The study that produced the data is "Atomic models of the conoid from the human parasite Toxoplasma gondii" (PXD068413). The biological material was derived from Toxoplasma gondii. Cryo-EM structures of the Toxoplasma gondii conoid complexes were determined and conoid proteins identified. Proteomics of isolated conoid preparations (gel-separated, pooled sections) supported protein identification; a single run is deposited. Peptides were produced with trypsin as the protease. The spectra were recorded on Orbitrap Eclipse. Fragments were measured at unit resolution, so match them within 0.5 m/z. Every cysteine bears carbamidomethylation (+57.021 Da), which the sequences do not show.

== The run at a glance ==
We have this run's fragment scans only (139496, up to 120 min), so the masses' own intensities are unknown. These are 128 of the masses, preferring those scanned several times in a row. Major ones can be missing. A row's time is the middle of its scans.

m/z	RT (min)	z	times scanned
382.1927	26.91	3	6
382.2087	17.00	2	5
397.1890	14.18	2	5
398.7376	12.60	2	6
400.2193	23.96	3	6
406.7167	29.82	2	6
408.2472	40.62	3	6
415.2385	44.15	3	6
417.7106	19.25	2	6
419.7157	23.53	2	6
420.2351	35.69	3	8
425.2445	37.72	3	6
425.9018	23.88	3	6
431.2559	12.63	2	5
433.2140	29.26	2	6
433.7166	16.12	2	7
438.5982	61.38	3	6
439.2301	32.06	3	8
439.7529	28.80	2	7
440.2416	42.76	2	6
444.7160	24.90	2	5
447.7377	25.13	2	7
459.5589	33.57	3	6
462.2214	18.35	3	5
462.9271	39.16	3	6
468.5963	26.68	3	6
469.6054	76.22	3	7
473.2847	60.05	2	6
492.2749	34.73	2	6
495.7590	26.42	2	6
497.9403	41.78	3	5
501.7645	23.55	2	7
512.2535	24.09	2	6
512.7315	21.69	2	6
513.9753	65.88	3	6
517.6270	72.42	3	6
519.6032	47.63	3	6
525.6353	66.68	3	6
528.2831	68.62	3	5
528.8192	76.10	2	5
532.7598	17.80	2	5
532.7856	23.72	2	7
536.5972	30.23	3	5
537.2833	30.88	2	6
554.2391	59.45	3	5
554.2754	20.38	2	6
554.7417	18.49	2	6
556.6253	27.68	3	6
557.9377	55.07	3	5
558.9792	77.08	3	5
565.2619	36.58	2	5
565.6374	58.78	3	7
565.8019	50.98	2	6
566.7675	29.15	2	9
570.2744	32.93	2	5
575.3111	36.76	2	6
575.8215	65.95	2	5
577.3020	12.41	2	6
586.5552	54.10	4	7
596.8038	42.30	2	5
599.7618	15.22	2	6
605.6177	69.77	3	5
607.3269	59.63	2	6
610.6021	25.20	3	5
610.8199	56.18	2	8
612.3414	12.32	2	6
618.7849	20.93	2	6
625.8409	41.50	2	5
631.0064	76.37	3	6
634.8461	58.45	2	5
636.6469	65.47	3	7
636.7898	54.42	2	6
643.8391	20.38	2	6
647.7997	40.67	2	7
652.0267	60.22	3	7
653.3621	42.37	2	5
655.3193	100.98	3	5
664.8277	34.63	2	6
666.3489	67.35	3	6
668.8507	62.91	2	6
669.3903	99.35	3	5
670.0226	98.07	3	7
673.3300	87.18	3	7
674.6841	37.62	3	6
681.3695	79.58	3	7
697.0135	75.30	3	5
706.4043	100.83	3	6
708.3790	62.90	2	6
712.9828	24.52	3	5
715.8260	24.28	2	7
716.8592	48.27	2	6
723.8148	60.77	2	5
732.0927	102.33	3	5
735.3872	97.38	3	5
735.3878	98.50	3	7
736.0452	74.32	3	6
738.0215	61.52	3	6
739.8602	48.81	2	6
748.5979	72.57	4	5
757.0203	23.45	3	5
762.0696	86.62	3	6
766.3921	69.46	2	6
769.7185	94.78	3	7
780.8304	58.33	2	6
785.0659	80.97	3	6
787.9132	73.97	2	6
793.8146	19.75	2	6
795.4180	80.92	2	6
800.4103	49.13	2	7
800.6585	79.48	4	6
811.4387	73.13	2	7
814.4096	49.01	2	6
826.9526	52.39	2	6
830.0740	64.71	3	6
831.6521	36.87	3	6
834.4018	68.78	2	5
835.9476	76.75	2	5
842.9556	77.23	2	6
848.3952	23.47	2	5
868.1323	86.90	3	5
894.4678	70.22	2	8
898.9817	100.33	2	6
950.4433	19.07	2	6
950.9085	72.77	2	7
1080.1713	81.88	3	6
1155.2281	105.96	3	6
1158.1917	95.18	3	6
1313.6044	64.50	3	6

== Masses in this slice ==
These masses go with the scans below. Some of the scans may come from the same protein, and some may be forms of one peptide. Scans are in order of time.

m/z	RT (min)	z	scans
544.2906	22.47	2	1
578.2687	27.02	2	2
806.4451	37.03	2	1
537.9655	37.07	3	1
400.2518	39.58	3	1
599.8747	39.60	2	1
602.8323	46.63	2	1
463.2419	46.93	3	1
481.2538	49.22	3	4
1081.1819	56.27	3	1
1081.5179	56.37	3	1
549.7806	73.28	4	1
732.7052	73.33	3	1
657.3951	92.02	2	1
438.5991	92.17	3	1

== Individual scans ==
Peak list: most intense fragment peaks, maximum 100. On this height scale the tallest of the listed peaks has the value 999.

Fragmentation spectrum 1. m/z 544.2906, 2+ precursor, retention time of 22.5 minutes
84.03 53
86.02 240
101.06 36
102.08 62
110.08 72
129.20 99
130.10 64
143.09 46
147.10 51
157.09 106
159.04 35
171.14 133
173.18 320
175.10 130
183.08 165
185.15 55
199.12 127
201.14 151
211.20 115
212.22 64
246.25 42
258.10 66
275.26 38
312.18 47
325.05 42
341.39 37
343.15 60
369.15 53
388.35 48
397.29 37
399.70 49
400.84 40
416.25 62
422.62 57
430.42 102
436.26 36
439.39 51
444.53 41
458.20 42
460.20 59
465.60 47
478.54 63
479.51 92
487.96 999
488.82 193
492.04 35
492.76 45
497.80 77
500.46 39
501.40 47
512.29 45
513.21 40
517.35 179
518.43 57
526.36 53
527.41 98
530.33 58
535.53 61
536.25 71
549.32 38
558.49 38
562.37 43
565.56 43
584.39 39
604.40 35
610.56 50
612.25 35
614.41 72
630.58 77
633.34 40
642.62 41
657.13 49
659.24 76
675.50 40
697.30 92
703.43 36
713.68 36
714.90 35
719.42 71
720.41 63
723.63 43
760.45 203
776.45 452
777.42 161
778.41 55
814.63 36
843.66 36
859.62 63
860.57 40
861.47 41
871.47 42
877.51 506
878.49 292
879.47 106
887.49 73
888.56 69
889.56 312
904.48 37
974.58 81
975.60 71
Matched peaks: 175.10 y(1) +R; 517.35 y(5); 719.42 y(7) +SD; 776.45 y(8) +G; 877.51 y(9) +T; 974.58 y(10) +P; 487.96 y(10)++; 211.20 b(2) +LP; 312.18 b(3) +T; 157.09 y(1)-H2O; 614.41 y(6)-H2O; 430.42 y(9)-H2O++; 697.30 b(8)-H2O; 183.08 a(2); 518.43 y(5) 13C; 777.42 y(8) 13C; 878.49 y(9) 13C
Proposed peptides:
1. LPTGSDGSVVR | 0.99
From: Serine-rich adhesin platelets domain-containing (TGME49_310970, S8EYB9)

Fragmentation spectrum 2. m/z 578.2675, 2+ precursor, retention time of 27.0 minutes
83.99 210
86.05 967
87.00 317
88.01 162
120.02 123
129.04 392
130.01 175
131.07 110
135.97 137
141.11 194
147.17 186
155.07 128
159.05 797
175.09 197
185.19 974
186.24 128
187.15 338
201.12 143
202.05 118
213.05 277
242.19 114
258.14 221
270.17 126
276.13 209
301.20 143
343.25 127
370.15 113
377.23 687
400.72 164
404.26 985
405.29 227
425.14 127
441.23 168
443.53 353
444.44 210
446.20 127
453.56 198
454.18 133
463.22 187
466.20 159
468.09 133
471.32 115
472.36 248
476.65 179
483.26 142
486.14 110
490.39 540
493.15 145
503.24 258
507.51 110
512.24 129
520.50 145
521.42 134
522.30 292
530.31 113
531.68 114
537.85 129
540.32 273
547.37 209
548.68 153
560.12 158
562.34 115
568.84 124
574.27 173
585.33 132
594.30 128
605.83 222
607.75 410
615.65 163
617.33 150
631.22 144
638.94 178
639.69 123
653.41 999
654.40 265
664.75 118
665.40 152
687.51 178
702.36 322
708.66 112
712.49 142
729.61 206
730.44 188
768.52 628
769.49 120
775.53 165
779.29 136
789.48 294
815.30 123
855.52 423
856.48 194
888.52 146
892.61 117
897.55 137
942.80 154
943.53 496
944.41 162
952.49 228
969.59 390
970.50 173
Matched peaks: 377.23 y(3) +TTR; 490.39 y(4) +L; 653.41 y(5) +Y; 768.52 y(6) +D; 855.52 y(7) +S; 969.59 y(8) +N; 187.15 b(2) +DA; 301.20 b(3) +N; 503.24 b(5) +SD; 472.36 y(4)-H2O; 952.49 y(8)-NH3; 370.15 b(4)-H2O; 159.05 a(2); 86.05 imm. L/I; 654.40 y(5) 13C; 769.49 y(6) 13C; 856.48 y(7) 13C; 970.50 y(8) 13C
Proposed peptides:
1. DANSDYLTTR | 0.99
From: Serine-rich adhesin platelets domain-containing (TGME49_310970, S8EYB9)

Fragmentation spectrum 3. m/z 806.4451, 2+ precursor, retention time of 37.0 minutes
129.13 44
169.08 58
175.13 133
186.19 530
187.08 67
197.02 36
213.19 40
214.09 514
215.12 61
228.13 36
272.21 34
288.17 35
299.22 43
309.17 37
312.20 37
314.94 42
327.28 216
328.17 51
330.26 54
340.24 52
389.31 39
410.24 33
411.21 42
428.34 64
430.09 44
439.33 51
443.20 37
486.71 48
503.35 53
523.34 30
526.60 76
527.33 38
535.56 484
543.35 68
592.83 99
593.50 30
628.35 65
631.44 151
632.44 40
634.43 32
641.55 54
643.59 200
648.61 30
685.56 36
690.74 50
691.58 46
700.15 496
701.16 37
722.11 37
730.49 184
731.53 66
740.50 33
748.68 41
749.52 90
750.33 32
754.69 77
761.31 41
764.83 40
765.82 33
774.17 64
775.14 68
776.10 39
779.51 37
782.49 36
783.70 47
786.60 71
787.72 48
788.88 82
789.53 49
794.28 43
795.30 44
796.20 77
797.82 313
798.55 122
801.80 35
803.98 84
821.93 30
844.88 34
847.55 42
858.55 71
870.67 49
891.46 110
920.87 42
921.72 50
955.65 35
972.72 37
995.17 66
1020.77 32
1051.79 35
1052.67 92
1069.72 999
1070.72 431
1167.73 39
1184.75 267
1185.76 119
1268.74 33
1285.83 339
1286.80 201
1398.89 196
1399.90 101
Matched peaks: 175.13 y(1) +R; 389.31 y(3) +TI; 503.35 y(4) +N; 631.44 y(5) +Q; 730.49 y(6) +V; 858.55 y(7) +K; 972.72 y(8) +N; 1069.72 y(9) +P; 535.56 y(9)++; 1184.75 y(10) +D; 592.83 y(10)++; 1285.83 y(11) +T; 643.59 y(11)++; 1398.89 y(12) +L; 700.15 y(12)++; 749.52 y(13)++ +V; 214.09 b(2) +NV; 327.28 b(3) +L; 428.34 b(4) +T; 543.35 b(5) +D; 955.65 y(8)-NH3; 1052.67 y(9)-NH3; 1167.73 y(10)-NH3; 1268.74 y(11)-NH3; 309.17 b(3)-H2O; 410.24 b(4)-H2O; 411.21 b(4)-NH3; 186.19 a(2); 299.22 a(3); 797.82 p-H2O++; 632.44 y(5) 13C; 731.53 y(6) 13C; 1070.72 y(9) 13C; 1185.76 y(10) 13C; 1286.80 y(11) 13C; 1399.90 y(12) 13C
Proposed peptides:
1. NVLTDPNKVQNTIR | 0.99
From: Serine-rich adhesin platelets domain-containing (TGME49_310970, S8EYB9)

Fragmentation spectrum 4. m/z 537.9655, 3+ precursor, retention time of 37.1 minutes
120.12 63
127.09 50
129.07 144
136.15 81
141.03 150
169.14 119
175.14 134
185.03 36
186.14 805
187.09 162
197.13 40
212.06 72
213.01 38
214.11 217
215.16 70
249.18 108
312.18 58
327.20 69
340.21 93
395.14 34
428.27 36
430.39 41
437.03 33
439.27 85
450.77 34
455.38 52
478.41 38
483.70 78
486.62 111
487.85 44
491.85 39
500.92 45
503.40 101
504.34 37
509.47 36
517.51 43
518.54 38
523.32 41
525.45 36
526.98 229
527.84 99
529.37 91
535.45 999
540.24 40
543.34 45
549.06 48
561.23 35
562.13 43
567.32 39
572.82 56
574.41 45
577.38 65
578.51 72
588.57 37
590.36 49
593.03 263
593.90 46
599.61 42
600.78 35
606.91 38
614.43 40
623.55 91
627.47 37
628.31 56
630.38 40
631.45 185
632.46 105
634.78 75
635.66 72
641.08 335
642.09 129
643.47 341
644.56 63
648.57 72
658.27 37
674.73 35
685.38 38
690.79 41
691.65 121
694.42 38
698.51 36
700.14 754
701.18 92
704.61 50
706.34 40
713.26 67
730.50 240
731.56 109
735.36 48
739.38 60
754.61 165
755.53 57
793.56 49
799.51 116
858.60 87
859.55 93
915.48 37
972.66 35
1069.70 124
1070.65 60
Same neutral mass as scan 3, at another charge and at about the same time. Shared peaks include that scan's y(6), y(7), y(8), y(9), y(9)++, y(10)++, y(11)++ and y(12)++.
Matched peaks: 175.14 y(1) +R; 503.40 y(4) +NTI; 631.45 y(5) +Q; 730.50 y(6) +V; 858.60 y(7) +K; 972.66 y(8) +N; 1069.70 y(9) +P; 535.45 y(9)++; 593.03 y(10)++ +D; 643.47 y(11)++ +T; 700.14 y(12)++ +L; 214.11 b(2) +NV; 327.20 b(3) +L; 428.27 b(4) +T; 543.34 b(5) +D; 614.43 y(5)-NH3; 197.13 b(2)-NH3; 186.14 a(2); 504.34 y(4) 13C; 731.56 y(6) 13C; 1070.65 y(9) 13C
Proposed peptides:
1. NVLTDPNKVQNTIR | 0.99
From: Serine-rich adhesin platelets domain-containing (TGME49_310970, S8EYB9)

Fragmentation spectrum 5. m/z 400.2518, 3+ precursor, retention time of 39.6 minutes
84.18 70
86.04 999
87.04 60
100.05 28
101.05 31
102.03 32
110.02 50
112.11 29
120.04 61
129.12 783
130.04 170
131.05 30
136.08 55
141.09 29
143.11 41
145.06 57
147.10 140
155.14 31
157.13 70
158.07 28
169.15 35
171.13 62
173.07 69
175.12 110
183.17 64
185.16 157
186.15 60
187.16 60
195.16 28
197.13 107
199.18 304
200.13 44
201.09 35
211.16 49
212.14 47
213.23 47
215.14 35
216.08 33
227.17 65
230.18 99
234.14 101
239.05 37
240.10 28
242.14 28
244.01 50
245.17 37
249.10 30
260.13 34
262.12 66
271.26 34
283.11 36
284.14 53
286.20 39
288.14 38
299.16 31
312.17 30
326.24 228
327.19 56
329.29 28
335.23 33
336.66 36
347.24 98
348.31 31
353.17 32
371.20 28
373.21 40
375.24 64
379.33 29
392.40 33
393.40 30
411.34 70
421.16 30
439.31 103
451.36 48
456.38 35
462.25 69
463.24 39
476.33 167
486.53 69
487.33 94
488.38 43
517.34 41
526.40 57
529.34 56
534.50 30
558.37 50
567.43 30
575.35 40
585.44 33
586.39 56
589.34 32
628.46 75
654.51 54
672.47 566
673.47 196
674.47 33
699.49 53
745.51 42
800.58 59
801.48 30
Matched peaks: 147.10 y(1) +K; 234.14 y(2) +S; 347.24 y(3) +L; 462.25 y(4) +D; 575.35 y(5) +L; 672.47 y(6) +P; 800.58 y(7) +K; 227.17 b(2) +LL; 129.12 y(1)-H2O; 199.18 a(2); 86.04 imm. L/I; 673.47 y(6) 13C; 801.48 y(7) 13C
Proposed peptides:
1. LLATKPLDLSK | 0.99
From: Serine-rich adhesin platelets domain-containing (TGME49_310970, S8EYB9)

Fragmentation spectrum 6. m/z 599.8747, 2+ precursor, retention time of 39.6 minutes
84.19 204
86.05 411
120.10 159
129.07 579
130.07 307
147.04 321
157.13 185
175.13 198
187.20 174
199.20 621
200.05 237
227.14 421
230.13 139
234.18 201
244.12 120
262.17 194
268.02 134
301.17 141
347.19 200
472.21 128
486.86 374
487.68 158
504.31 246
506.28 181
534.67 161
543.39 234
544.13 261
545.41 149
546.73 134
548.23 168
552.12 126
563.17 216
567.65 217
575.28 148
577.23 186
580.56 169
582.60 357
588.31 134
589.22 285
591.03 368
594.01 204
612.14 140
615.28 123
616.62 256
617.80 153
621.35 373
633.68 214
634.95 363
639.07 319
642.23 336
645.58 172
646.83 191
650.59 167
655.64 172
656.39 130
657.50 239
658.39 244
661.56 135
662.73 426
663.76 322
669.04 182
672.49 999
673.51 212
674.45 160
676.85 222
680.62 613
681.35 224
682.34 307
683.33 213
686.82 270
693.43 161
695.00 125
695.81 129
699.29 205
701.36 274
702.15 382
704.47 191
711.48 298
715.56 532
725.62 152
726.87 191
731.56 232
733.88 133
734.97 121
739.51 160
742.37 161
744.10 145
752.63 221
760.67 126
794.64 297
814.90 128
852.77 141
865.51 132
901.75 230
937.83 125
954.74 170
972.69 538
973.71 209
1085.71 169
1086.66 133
Same neutral mass as scan 5, at another charge and at about the same time. Recurring here: scan 5's b(2), y(1), y(2), y(3), y(5) and y(6).
Matched peaks: 147.04 y(1) +K; 234.18 y(2) +S; 347.19 y(3) +L; 575.28 y(5) +LD; 672.49 y(6) +P; 901.75 y(8) +TK; 972.69 y(9) +A; 486.86 y(9)++; 1085.71 y(10) +L; 227.14 b(2) +LL; 129.07 y(1)-H2O; 199.20 a(2); 591.03 p-H2O++; 673.51 y(6) 13C; 973.71 y(9) 13C; 1086.66 y(10) 13C
Proposed peptides:
1. LLATKPLDLSK | 0.99
From: Serine-rich adhesin platelets domain-containing (TGME49_310970, S8EYB9)

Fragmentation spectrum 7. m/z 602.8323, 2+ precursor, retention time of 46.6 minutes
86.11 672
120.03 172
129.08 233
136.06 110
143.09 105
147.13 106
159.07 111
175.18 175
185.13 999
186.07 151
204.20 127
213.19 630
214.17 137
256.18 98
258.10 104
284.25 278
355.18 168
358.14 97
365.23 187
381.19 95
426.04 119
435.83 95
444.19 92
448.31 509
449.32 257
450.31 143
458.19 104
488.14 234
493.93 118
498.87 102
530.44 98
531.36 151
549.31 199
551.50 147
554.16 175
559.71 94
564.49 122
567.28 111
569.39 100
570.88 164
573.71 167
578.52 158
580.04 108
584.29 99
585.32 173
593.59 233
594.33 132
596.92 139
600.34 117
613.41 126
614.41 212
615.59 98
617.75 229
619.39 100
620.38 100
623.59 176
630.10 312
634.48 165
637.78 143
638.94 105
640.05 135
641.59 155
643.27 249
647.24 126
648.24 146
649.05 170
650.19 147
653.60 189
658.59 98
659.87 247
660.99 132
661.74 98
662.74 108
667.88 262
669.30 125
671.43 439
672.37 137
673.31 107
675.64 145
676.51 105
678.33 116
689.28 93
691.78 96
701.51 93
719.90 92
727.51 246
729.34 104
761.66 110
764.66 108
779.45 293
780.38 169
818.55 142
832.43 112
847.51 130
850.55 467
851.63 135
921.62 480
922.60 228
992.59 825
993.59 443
Matched peaks: 147.13 y(1) +K; 204.20 y(2) +G; 448.31 y(4) +PF; 549.31 y(5) +T; 678.33 y(6) +E; 779.45 y(7) +T; 850.55 y(8) +A; 921.62 y(9) +A; 992.59 y(10) +A; 213.19 b(2) +VL; 284.25 b(3) +A; 531.36 y(5)-H2O; 832.43 y(8)-H2O; 185.13 a(2); 256.18 a(3); 86.11 imm. L/I; 120.03 imm. F; 780.38 y(7) 13C; 851.63 y(8) 13C; 922.60 y(9) 13C; 993.59 y(10) 13C
Proposed peptides:
1. VLAAATETPFGK | 0.99
From: Serine-rich adhesin platelets domain-containing (TGME49_310970, S8EYB9)

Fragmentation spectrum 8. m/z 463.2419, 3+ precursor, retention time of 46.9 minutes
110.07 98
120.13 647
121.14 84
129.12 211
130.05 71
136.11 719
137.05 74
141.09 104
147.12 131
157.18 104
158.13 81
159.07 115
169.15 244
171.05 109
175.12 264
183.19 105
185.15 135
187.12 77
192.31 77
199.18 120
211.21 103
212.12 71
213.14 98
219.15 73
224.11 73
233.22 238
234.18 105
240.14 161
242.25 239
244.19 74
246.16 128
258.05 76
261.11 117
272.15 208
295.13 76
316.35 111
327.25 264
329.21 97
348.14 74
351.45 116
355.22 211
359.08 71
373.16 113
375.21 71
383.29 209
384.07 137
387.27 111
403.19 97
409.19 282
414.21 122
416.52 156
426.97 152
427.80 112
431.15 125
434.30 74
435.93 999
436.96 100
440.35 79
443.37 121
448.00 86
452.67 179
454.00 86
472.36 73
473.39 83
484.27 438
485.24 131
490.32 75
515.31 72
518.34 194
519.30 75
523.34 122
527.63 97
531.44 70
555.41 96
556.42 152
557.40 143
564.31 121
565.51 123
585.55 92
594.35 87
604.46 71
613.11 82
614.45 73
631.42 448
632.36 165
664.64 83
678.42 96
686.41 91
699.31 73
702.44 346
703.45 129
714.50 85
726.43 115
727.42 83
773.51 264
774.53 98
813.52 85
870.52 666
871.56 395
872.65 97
Matched peaks: 175.12 y(1) +R; 246.16 y(2) +A; 383.29 y(3) +H; 192.31 y(3)++; 484.27 y(4) +T; 631.42 y(5) +F; 702.44 y(6) +A; 773.51 y(7) +A; 870.52 y(8) +P; 435.93 y(8)++; 564.31 y(11)++ +SGL; 613.11 y(12)++ +P; 261.11 b(2) +YP; 348.14 b(3) +S; 518.34 b(5) +GL; 686.41 b(7) +PA; 157.18 y(1)-H2O; 614.45 y(5)-NH3; 233.22 a(2); 490.32 a(5); 387.27 y(7)++ or b(4)-H2O; 110.07 imm. H; 120.13 imm. F; 136.11 imm. Y; 485.24 y(4) 13C; 519.30 b(5) 13C; 632.36 y(5) 13C; 703.45 y(6) 13C; 774.53 y(7) 13C; 871.56 y(8) 13C
Proposed peptides:
1. YPSGLPAAFTHAR | 0.99
From: Serine-rich adhesin platelets domain-containing (TGME49_310970, S8EYB9)

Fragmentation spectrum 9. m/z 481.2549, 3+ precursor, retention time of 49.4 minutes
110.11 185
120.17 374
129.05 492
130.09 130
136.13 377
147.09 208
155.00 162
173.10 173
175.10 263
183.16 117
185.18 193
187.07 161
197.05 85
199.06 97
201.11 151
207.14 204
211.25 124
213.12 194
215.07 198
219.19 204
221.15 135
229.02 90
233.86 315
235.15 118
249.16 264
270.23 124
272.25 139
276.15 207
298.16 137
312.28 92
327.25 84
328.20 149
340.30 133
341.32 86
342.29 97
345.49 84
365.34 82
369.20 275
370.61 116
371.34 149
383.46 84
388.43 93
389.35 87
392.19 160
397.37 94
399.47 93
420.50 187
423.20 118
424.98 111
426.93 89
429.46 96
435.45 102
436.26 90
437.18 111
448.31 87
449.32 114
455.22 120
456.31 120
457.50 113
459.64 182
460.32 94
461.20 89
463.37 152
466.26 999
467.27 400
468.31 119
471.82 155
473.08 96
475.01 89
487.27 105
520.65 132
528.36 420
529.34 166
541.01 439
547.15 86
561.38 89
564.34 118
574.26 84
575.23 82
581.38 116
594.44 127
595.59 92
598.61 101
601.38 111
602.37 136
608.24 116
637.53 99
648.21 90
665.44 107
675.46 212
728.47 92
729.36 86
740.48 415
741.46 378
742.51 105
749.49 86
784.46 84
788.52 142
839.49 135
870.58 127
Matched peaks: 175.10 y(1) +R; 272.25 y(2) +P; 369.20 y(3) +P; 466.26 y(4) +P; 233.86 y(4)++; 594.44 y(5) +K; 371.34 y(6)++ +F; 541.01 y(9)++ +PLE; 528.36 b(9)-H2O++; 120.17 imm. F; 467.27 y(4) 13C
Proposed peptides:
1. M[Oxidation]VDPLEFKPPPR | 0.99
From: Serine-rich adhesin platelets domain-containing (TGME49_310970, S8EYB9)

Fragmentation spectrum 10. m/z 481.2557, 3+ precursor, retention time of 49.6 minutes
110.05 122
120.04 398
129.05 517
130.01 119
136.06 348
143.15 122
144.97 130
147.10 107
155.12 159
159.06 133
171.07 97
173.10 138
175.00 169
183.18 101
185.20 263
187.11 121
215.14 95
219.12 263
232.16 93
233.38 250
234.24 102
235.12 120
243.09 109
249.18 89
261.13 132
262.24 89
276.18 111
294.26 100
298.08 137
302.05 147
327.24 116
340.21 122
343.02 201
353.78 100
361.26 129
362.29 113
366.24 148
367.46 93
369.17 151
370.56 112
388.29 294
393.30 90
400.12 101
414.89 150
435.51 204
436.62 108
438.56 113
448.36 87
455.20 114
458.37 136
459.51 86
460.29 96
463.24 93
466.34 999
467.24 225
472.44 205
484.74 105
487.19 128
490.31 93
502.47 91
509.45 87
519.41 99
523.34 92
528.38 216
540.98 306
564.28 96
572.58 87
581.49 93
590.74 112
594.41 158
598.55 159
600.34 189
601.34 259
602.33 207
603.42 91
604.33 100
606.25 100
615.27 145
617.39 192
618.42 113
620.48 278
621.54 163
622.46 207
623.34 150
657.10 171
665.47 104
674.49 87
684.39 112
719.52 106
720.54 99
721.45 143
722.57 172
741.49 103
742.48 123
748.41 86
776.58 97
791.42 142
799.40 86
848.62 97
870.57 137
The same precursor as scan 9 and at about the same time. Shared peaks include scan 9's y(1), y(3), y(4), y(5) and y(9)++.
Matched peaks: 175.00 y(1) +R; 369.17 y(3) +PP; 466.34 y(4) +P; 594.41 y(5) +K; 741.49 y(6) +F; 870.57 y(7) +E; 540.98 y(9)++ +PL; 598.55 y(10)++ +D; 219.12 a(2); 120.04 imm. F; 467.24 y(4) 13C
Proposed peptides:
1. M[Oxidation]VDPLEFKPPPR | 0.99
From: Serine-rich adhesin platelets domain-containing (TGME49_310970, S8EYB9)

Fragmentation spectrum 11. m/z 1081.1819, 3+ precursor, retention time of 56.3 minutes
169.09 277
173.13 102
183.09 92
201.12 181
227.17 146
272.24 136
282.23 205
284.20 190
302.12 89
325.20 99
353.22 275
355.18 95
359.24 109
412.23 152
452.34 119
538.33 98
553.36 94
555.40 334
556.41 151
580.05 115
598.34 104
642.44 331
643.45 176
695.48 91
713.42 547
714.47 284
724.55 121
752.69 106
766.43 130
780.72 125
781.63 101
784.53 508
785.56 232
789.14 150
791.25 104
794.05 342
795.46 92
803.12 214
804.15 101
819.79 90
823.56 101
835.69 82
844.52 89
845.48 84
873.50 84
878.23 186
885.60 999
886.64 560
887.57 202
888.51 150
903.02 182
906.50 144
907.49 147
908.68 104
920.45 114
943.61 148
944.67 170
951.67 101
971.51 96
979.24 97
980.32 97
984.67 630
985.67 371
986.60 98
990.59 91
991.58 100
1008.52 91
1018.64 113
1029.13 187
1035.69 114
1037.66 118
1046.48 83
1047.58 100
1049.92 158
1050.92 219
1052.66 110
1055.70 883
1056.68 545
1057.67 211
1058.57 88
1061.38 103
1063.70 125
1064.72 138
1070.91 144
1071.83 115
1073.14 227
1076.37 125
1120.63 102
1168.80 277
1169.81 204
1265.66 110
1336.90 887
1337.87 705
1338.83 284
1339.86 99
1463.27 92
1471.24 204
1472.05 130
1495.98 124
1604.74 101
Matched peaks: 272.24 y(2) +PR; 359.24 y(3) +S; 555.40 y(5) +PV; 642.44 y(6) +S; 784.53 y(8) +AA; 885.60 y(9) +T; 984.67 y(10) +V; 1055.70 y(11) +A; 1168.80 y(12) +I; 1336.90 y(14) +PA; 201.12 b(2) +EA; 903.02 b(19)++; 284.20 b(3)-H2O; 944.67 b(20)-H2O++; 1120.63 b(24)-H2O++; 173.13 a(2); 695.48 y(7)-H2O or b(7)-H2O; 713.42 b(7) or y(7); 1037.66 b(22)++ or y(11)-H2O; 556.41 y(5) 13C; 643.45 y(6) 13C; 785.56 y(8) 13C; 886.64 y(9) 13C; 985.67 y(10) 13C; 1056.68 y(11) 13C; 1169.81 y(12) 13C; 1337.87 y(14) 13C
Proposed peptides:
1. EATPEGQGENAHAEGGPDGTPAIAVTAASPVSPR | 0.90
From: Serine-rich adhesin platelets domain-containing (TGME49_310970, S8EYB9)

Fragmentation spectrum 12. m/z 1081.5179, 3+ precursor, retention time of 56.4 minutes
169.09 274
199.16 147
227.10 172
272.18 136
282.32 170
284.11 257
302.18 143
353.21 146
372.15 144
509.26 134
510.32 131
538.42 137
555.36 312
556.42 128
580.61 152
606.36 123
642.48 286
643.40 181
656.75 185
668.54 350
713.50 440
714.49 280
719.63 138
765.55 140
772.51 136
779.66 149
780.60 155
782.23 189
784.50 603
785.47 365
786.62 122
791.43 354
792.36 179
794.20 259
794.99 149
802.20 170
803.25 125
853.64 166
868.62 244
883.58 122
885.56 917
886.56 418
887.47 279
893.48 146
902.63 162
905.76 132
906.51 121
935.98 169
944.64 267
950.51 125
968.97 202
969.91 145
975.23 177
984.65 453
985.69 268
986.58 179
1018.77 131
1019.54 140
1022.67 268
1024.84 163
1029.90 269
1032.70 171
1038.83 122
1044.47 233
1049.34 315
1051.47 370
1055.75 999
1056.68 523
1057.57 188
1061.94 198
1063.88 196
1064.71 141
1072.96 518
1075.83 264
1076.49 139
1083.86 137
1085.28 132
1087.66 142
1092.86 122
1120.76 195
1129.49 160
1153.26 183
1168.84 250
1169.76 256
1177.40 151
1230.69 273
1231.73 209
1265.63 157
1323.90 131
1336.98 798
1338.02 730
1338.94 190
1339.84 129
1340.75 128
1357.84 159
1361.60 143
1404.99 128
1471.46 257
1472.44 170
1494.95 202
Matched peaks: 272.18 y(2) +PR; 555.36 y(5) +PVS; 642.48 y(6) +S; 713.50 y(7) +A; 784.50 y(8) +A; 885.56 y(9) +T; 984.65 y(10) +V; 1055.75 y(11) +A; 1168.84 y(12) +I; 1336.98 y(14) +PA; 719.63 y(15)++ +T; 1494.95 y(16) +G; 1357.84 y(29)++; 302.18 b(3) +EAT; 538.42 y(5)-NH3; 944.64 b(20)-H2O++; 1120.76 b(24)-H2O++; 556.42 y(5) 13C; 785.47 y(8) 13C; 886.56 y(9) 13C; 985.69 y(10) 13C; 1056.68 y(11) 13C; 1338.02 y(14) 13C
Proposed peptides:
1. EATPEGQGENAHAEGGPDGTPAIAVTAASPVSPR isolated at M+1 | 0.85
From: Serine-rich adhesin platelets domain-containing (TGME49_310970, S8EYB9)

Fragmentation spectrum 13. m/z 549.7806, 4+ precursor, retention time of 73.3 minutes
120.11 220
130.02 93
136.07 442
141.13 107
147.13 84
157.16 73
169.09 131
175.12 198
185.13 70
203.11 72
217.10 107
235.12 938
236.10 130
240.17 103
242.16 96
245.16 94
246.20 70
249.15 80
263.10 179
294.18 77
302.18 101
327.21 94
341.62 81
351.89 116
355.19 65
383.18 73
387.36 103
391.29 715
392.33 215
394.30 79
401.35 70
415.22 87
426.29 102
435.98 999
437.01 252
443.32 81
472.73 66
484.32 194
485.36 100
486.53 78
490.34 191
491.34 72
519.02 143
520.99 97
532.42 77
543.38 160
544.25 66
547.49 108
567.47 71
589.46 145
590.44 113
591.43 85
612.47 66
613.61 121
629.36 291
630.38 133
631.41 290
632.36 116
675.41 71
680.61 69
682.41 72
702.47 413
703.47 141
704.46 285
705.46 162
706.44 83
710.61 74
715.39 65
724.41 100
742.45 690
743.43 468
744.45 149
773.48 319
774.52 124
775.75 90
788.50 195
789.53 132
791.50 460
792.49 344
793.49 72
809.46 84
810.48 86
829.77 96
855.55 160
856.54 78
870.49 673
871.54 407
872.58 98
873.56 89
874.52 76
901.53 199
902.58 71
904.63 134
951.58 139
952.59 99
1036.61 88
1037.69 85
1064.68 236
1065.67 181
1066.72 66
Against scan 8, the neutral mass is about 808.39 Da heavier. Recurring here: scan 8's y(1), y(3), y(4), y(5), y(6), y(7), y(8) and y(8)++.
Matched peaks: 175.12 y(1) +R; 383.18 y(3) +HA; 484.32 y(4) +T; 631.41 y(5) +F; 702.47 y(6) +A; 351.89 y(6)++; 773.48 y(7) +A; 387.36 y(7)++; 870.49 y(8) +P; 435.98 y(8)++; 520.99 y(10)++ +GL; 829.77 y(15)++; 263.10 b(2) +DF; 426.29 b(3) +Y; 809.46 b(6) +LNR; 157.16 y(1)-H2O; 245.16 b(2)-H2O; 791.50 b(6)-H2O; 235.12 a(2); 120.11 imm. F; 136.07 imm. Y; 632.36 y(5) 13C; 703.47 y(6) 13C; 774.52 y(7) 13C; 871.54 y(8) 13C
Proposed peptides:
1. DFYLNRYPSGLPAAFTHAR | 0.99
From: Serine-rich adhesin platelets domain-containing (TGME49_310970, S8EYB9)

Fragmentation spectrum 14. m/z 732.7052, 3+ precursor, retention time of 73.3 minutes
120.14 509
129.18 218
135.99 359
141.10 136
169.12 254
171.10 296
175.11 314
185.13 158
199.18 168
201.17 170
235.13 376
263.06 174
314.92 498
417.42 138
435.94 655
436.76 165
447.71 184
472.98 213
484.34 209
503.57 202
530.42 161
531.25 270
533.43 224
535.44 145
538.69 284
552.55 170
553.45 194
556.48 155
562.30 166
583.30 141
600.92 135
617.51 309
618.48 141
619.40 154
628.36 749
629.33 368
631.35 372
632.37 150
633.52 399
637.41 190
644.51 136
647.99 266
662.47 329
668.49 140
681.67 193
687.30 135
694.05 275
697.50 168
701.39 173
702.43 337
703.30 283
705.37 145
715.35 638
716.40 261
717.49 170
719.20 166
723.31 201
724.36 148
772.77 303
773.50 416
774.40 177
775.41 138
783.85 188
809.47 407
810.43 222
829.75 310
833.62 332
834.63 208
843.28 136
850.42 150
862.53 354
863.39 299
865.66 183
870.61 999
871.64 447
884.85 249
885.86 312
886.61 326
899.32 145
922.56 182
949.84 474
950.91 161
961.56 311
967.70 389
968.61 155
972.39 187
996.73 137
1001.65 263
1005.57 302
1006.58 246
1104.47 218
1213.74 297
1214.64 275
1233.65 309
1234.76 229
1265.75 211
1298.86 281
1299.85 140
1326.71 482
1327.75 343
Same neutral mass as scan 13, at another charge and at about the same time. The peaks in common include scan 13's y(1), y(4), y(5), y(6), y(7), y(8), y(8)++ and y(15)++.
Matched peaks: 175.11 y(1) +R; 484.34 y(4) +THA; 631.35 y(5) +F; 702.43 y(6) +A; 773.50 y(7) +A; 870.61 y(8) +P; 435.94 y(8)++; 772.77 y(14)++; 829.75 y(15)++ +N; 885.86 y(16)++ +L; 967.70 y(17)++ +Y; 809.47 b(6); 535.44 b(8)++ +YP; 1213.74 b(10) +SG; 1326.71 b(11) +L; 235.13 a(2); 120.14 imm. F; 135.99 imm. Y; 632.37 y(5) 13C; 774.40 y(7) 13C; 810.43 b(6) 13C; 871.64 y(8) 13C; 1214.64 b(10) 13C; 1327.75 b(11) 13C
Proposed peptides:
1. DFYLNRYPSGLPAAFTHAR | 0.99
From: Serine-rich adhesin platelets domain-containing (TGME49_310970, S8EYB9)

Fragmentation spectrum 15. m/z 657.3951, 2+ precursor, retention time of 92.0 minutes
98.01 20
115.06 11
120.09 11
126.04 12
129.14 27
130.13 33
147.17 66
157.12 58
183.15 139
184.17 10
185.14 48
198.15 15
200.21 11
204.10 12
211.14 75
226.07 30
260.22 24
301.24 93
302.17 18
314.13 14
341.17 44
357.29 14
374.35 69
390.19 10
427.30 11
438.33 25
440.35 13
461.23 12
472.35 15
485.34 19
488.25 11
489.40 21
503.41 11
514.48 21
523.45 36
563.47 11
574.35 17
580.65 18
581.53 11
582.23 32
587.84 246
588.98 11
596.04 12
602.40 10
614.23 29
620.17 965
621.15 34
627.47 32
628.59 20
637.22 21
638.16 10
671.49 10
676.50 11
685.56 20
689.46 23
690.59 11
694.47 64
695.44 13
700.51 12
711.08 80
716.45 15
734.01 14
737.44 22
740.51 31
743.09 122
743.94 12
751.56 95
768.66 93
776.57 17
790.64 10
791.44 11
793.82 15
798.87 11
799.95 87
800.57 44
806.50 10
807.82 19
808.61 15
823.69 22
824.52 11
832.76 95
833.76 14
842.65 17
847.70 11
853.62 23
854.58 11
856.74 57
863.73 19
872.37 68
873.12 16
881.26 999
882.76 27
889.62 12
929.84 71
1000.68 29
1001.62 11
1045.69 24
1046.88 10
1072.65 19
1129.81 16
Matched peaks: 147.17 y(1) +K; 301.24 y(3) +PG; 514.48 y(5) +NV; 627.47 y(6) +L; 740.51 y(7) +L; 853.62 y(8) +L; 1000.68 y(9) +F; 185.14 b(2) +AL; 800.57 b(7); 129.14 y(1)-H2O; 130.13 y(1)-NH3; 157.12 a(2); 854.58 y(8) 13C; 1001.62 y(9) 13C
Proposed peptides:
1. ALEFLLLNVPGK | 0.90
From: Serine-rich adhesin platelets domain-containing (TGME49_310970, S8EYB9)

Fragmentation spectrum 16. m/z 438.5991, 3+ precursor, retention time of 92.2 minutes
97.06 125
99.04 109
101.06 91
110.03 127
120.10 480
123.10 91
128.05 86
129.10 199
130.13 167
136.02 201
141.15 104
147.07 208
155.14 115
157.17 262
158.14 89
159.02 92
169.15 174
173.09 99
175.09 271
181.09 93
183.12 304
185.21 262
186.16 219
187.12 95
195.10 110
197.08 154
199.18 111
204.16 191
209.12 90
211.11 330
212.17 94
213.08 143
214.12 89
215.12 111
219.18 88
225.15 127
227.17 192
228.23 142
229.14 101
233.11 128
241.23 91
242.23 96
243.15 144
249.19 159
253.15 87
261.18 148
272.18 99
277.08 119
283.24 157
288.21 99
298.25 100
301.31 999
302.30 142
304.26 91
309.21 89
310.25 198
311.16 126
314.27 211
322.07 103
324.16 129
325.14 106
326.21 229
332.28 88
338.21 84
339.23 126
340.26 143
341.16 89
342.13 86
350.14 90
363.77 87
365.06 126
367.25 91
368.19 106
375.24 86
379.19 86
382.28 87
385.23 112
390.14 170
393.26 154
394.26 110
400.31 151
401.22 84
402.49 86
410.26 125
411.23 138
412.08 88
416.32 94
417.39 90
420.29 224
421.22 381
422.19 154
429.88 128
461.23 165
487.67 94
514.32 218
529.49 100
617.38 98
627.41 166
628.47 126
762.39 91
The same neutral mass as scan 15, at another charge and at about the same time. The peaks in common include that scan's b(2), y(1), y(3), y(5) and y(6).
Matched peaks: 147.07 y(1) +K; 204.16 y(2) +G; 301.31 y(3) +P; 400.31 y(4) +V; 514.32 y(5) +N; 627.41 y(6) +L; 185.21 b(2) +AL; 461.23 b(4) +EF; 283.24 y(3)-H2O; 382.28 y(4)-H2O; 157.17 a(2); 314.27 b(3) or y(6)++; 120.10 imm. F
Proposed peptides:
1. ALEFLLLNVPGK | 0.99
From: Serine-rich adhesin platelets domain-containing (TGME49_310970, S8EYB9)

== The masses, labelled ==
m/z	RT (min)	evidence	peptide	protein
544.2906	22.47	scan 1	LPTGSDGSVVR	Serine-rich adhesin platelets domain-containing (S8EYB9)
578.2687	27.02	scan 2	DANSDYLTTR	Serine-rich adhesin platelets domain-containing (S8EYB9)
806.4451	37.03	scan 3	NVLTDPNKVQNTIR	Serine-rich adhesin platelets domain-containing (S8EYB9)
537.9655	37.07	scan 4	NVLTDPNKVQNTIR	Serine-rich adhesin platelets domain-containing (S8EYB9)
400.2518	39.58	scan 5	LLATKPLDLSK	Serine-rich adhesin platelets domain-containing (S8EYB9)
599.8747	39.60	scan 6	LLATKPLDLSK	Serine-rich adhesin platelets domain-containing (S8EYB9)
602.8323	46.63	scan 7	VLAAATETPFGK	Serine-rich adhesin platelets domain-containing (S8EYB9)
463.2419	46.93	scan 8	YPSGLPAAFTHAR	Serine-rich adhesin platelets domain-containing (S8EYB9)
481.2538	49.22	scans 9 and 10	M[Oxidation]VDPLEFKPPPR	Serine-rich adhesin platelets domain-containing (S8EYB9)
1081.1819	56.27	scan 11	EATPEGQGENAHAEGGPDGTPAIAVTAASPVSPR	Serine-rich adhesin platelets domain-containing (S8EYB9)
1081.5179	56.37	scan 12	EATPEGQGENAHAEGGPDGTPAIAVTAASPVSPR isolated at M+1	Serine-rich adhesin platelets domain-containing (S8EYB9)
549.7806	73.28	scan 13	DFYLNRYPSGLPAAFTHAR	Serine-rich adhesin platelets domain-containing (S8EYB9)
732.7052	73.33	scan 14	DFYLNRYPSGLPAAFTHAR	Serine-rich adhesin platelets domain-containing (S8EYB9)
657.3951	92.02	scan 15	ALEFLLLNVPGK	Serine-rich adhesin platelets domain-containing (S8EYB9)
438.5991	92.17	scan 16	ALEFLLLNVPGK	Serine-rich adhesin platelets domain-containing (S8EYB9)

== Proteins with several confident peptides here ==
- Scans 1, 2, 3, 4, 5, 6, 7, 8, 9, 10, 11, 12, 13, 14, 15 and 16: 10 peptides of Serine-rich adhesin platelets domain-containing (TGME49_310970, S8EYB9). These scans cover residues 2636-2646, 2684-2716, 2745-2756, 2823-2834, 2905-2938, 2954-2965, 2978-2987 and 2993-3003 of its 3415 residues.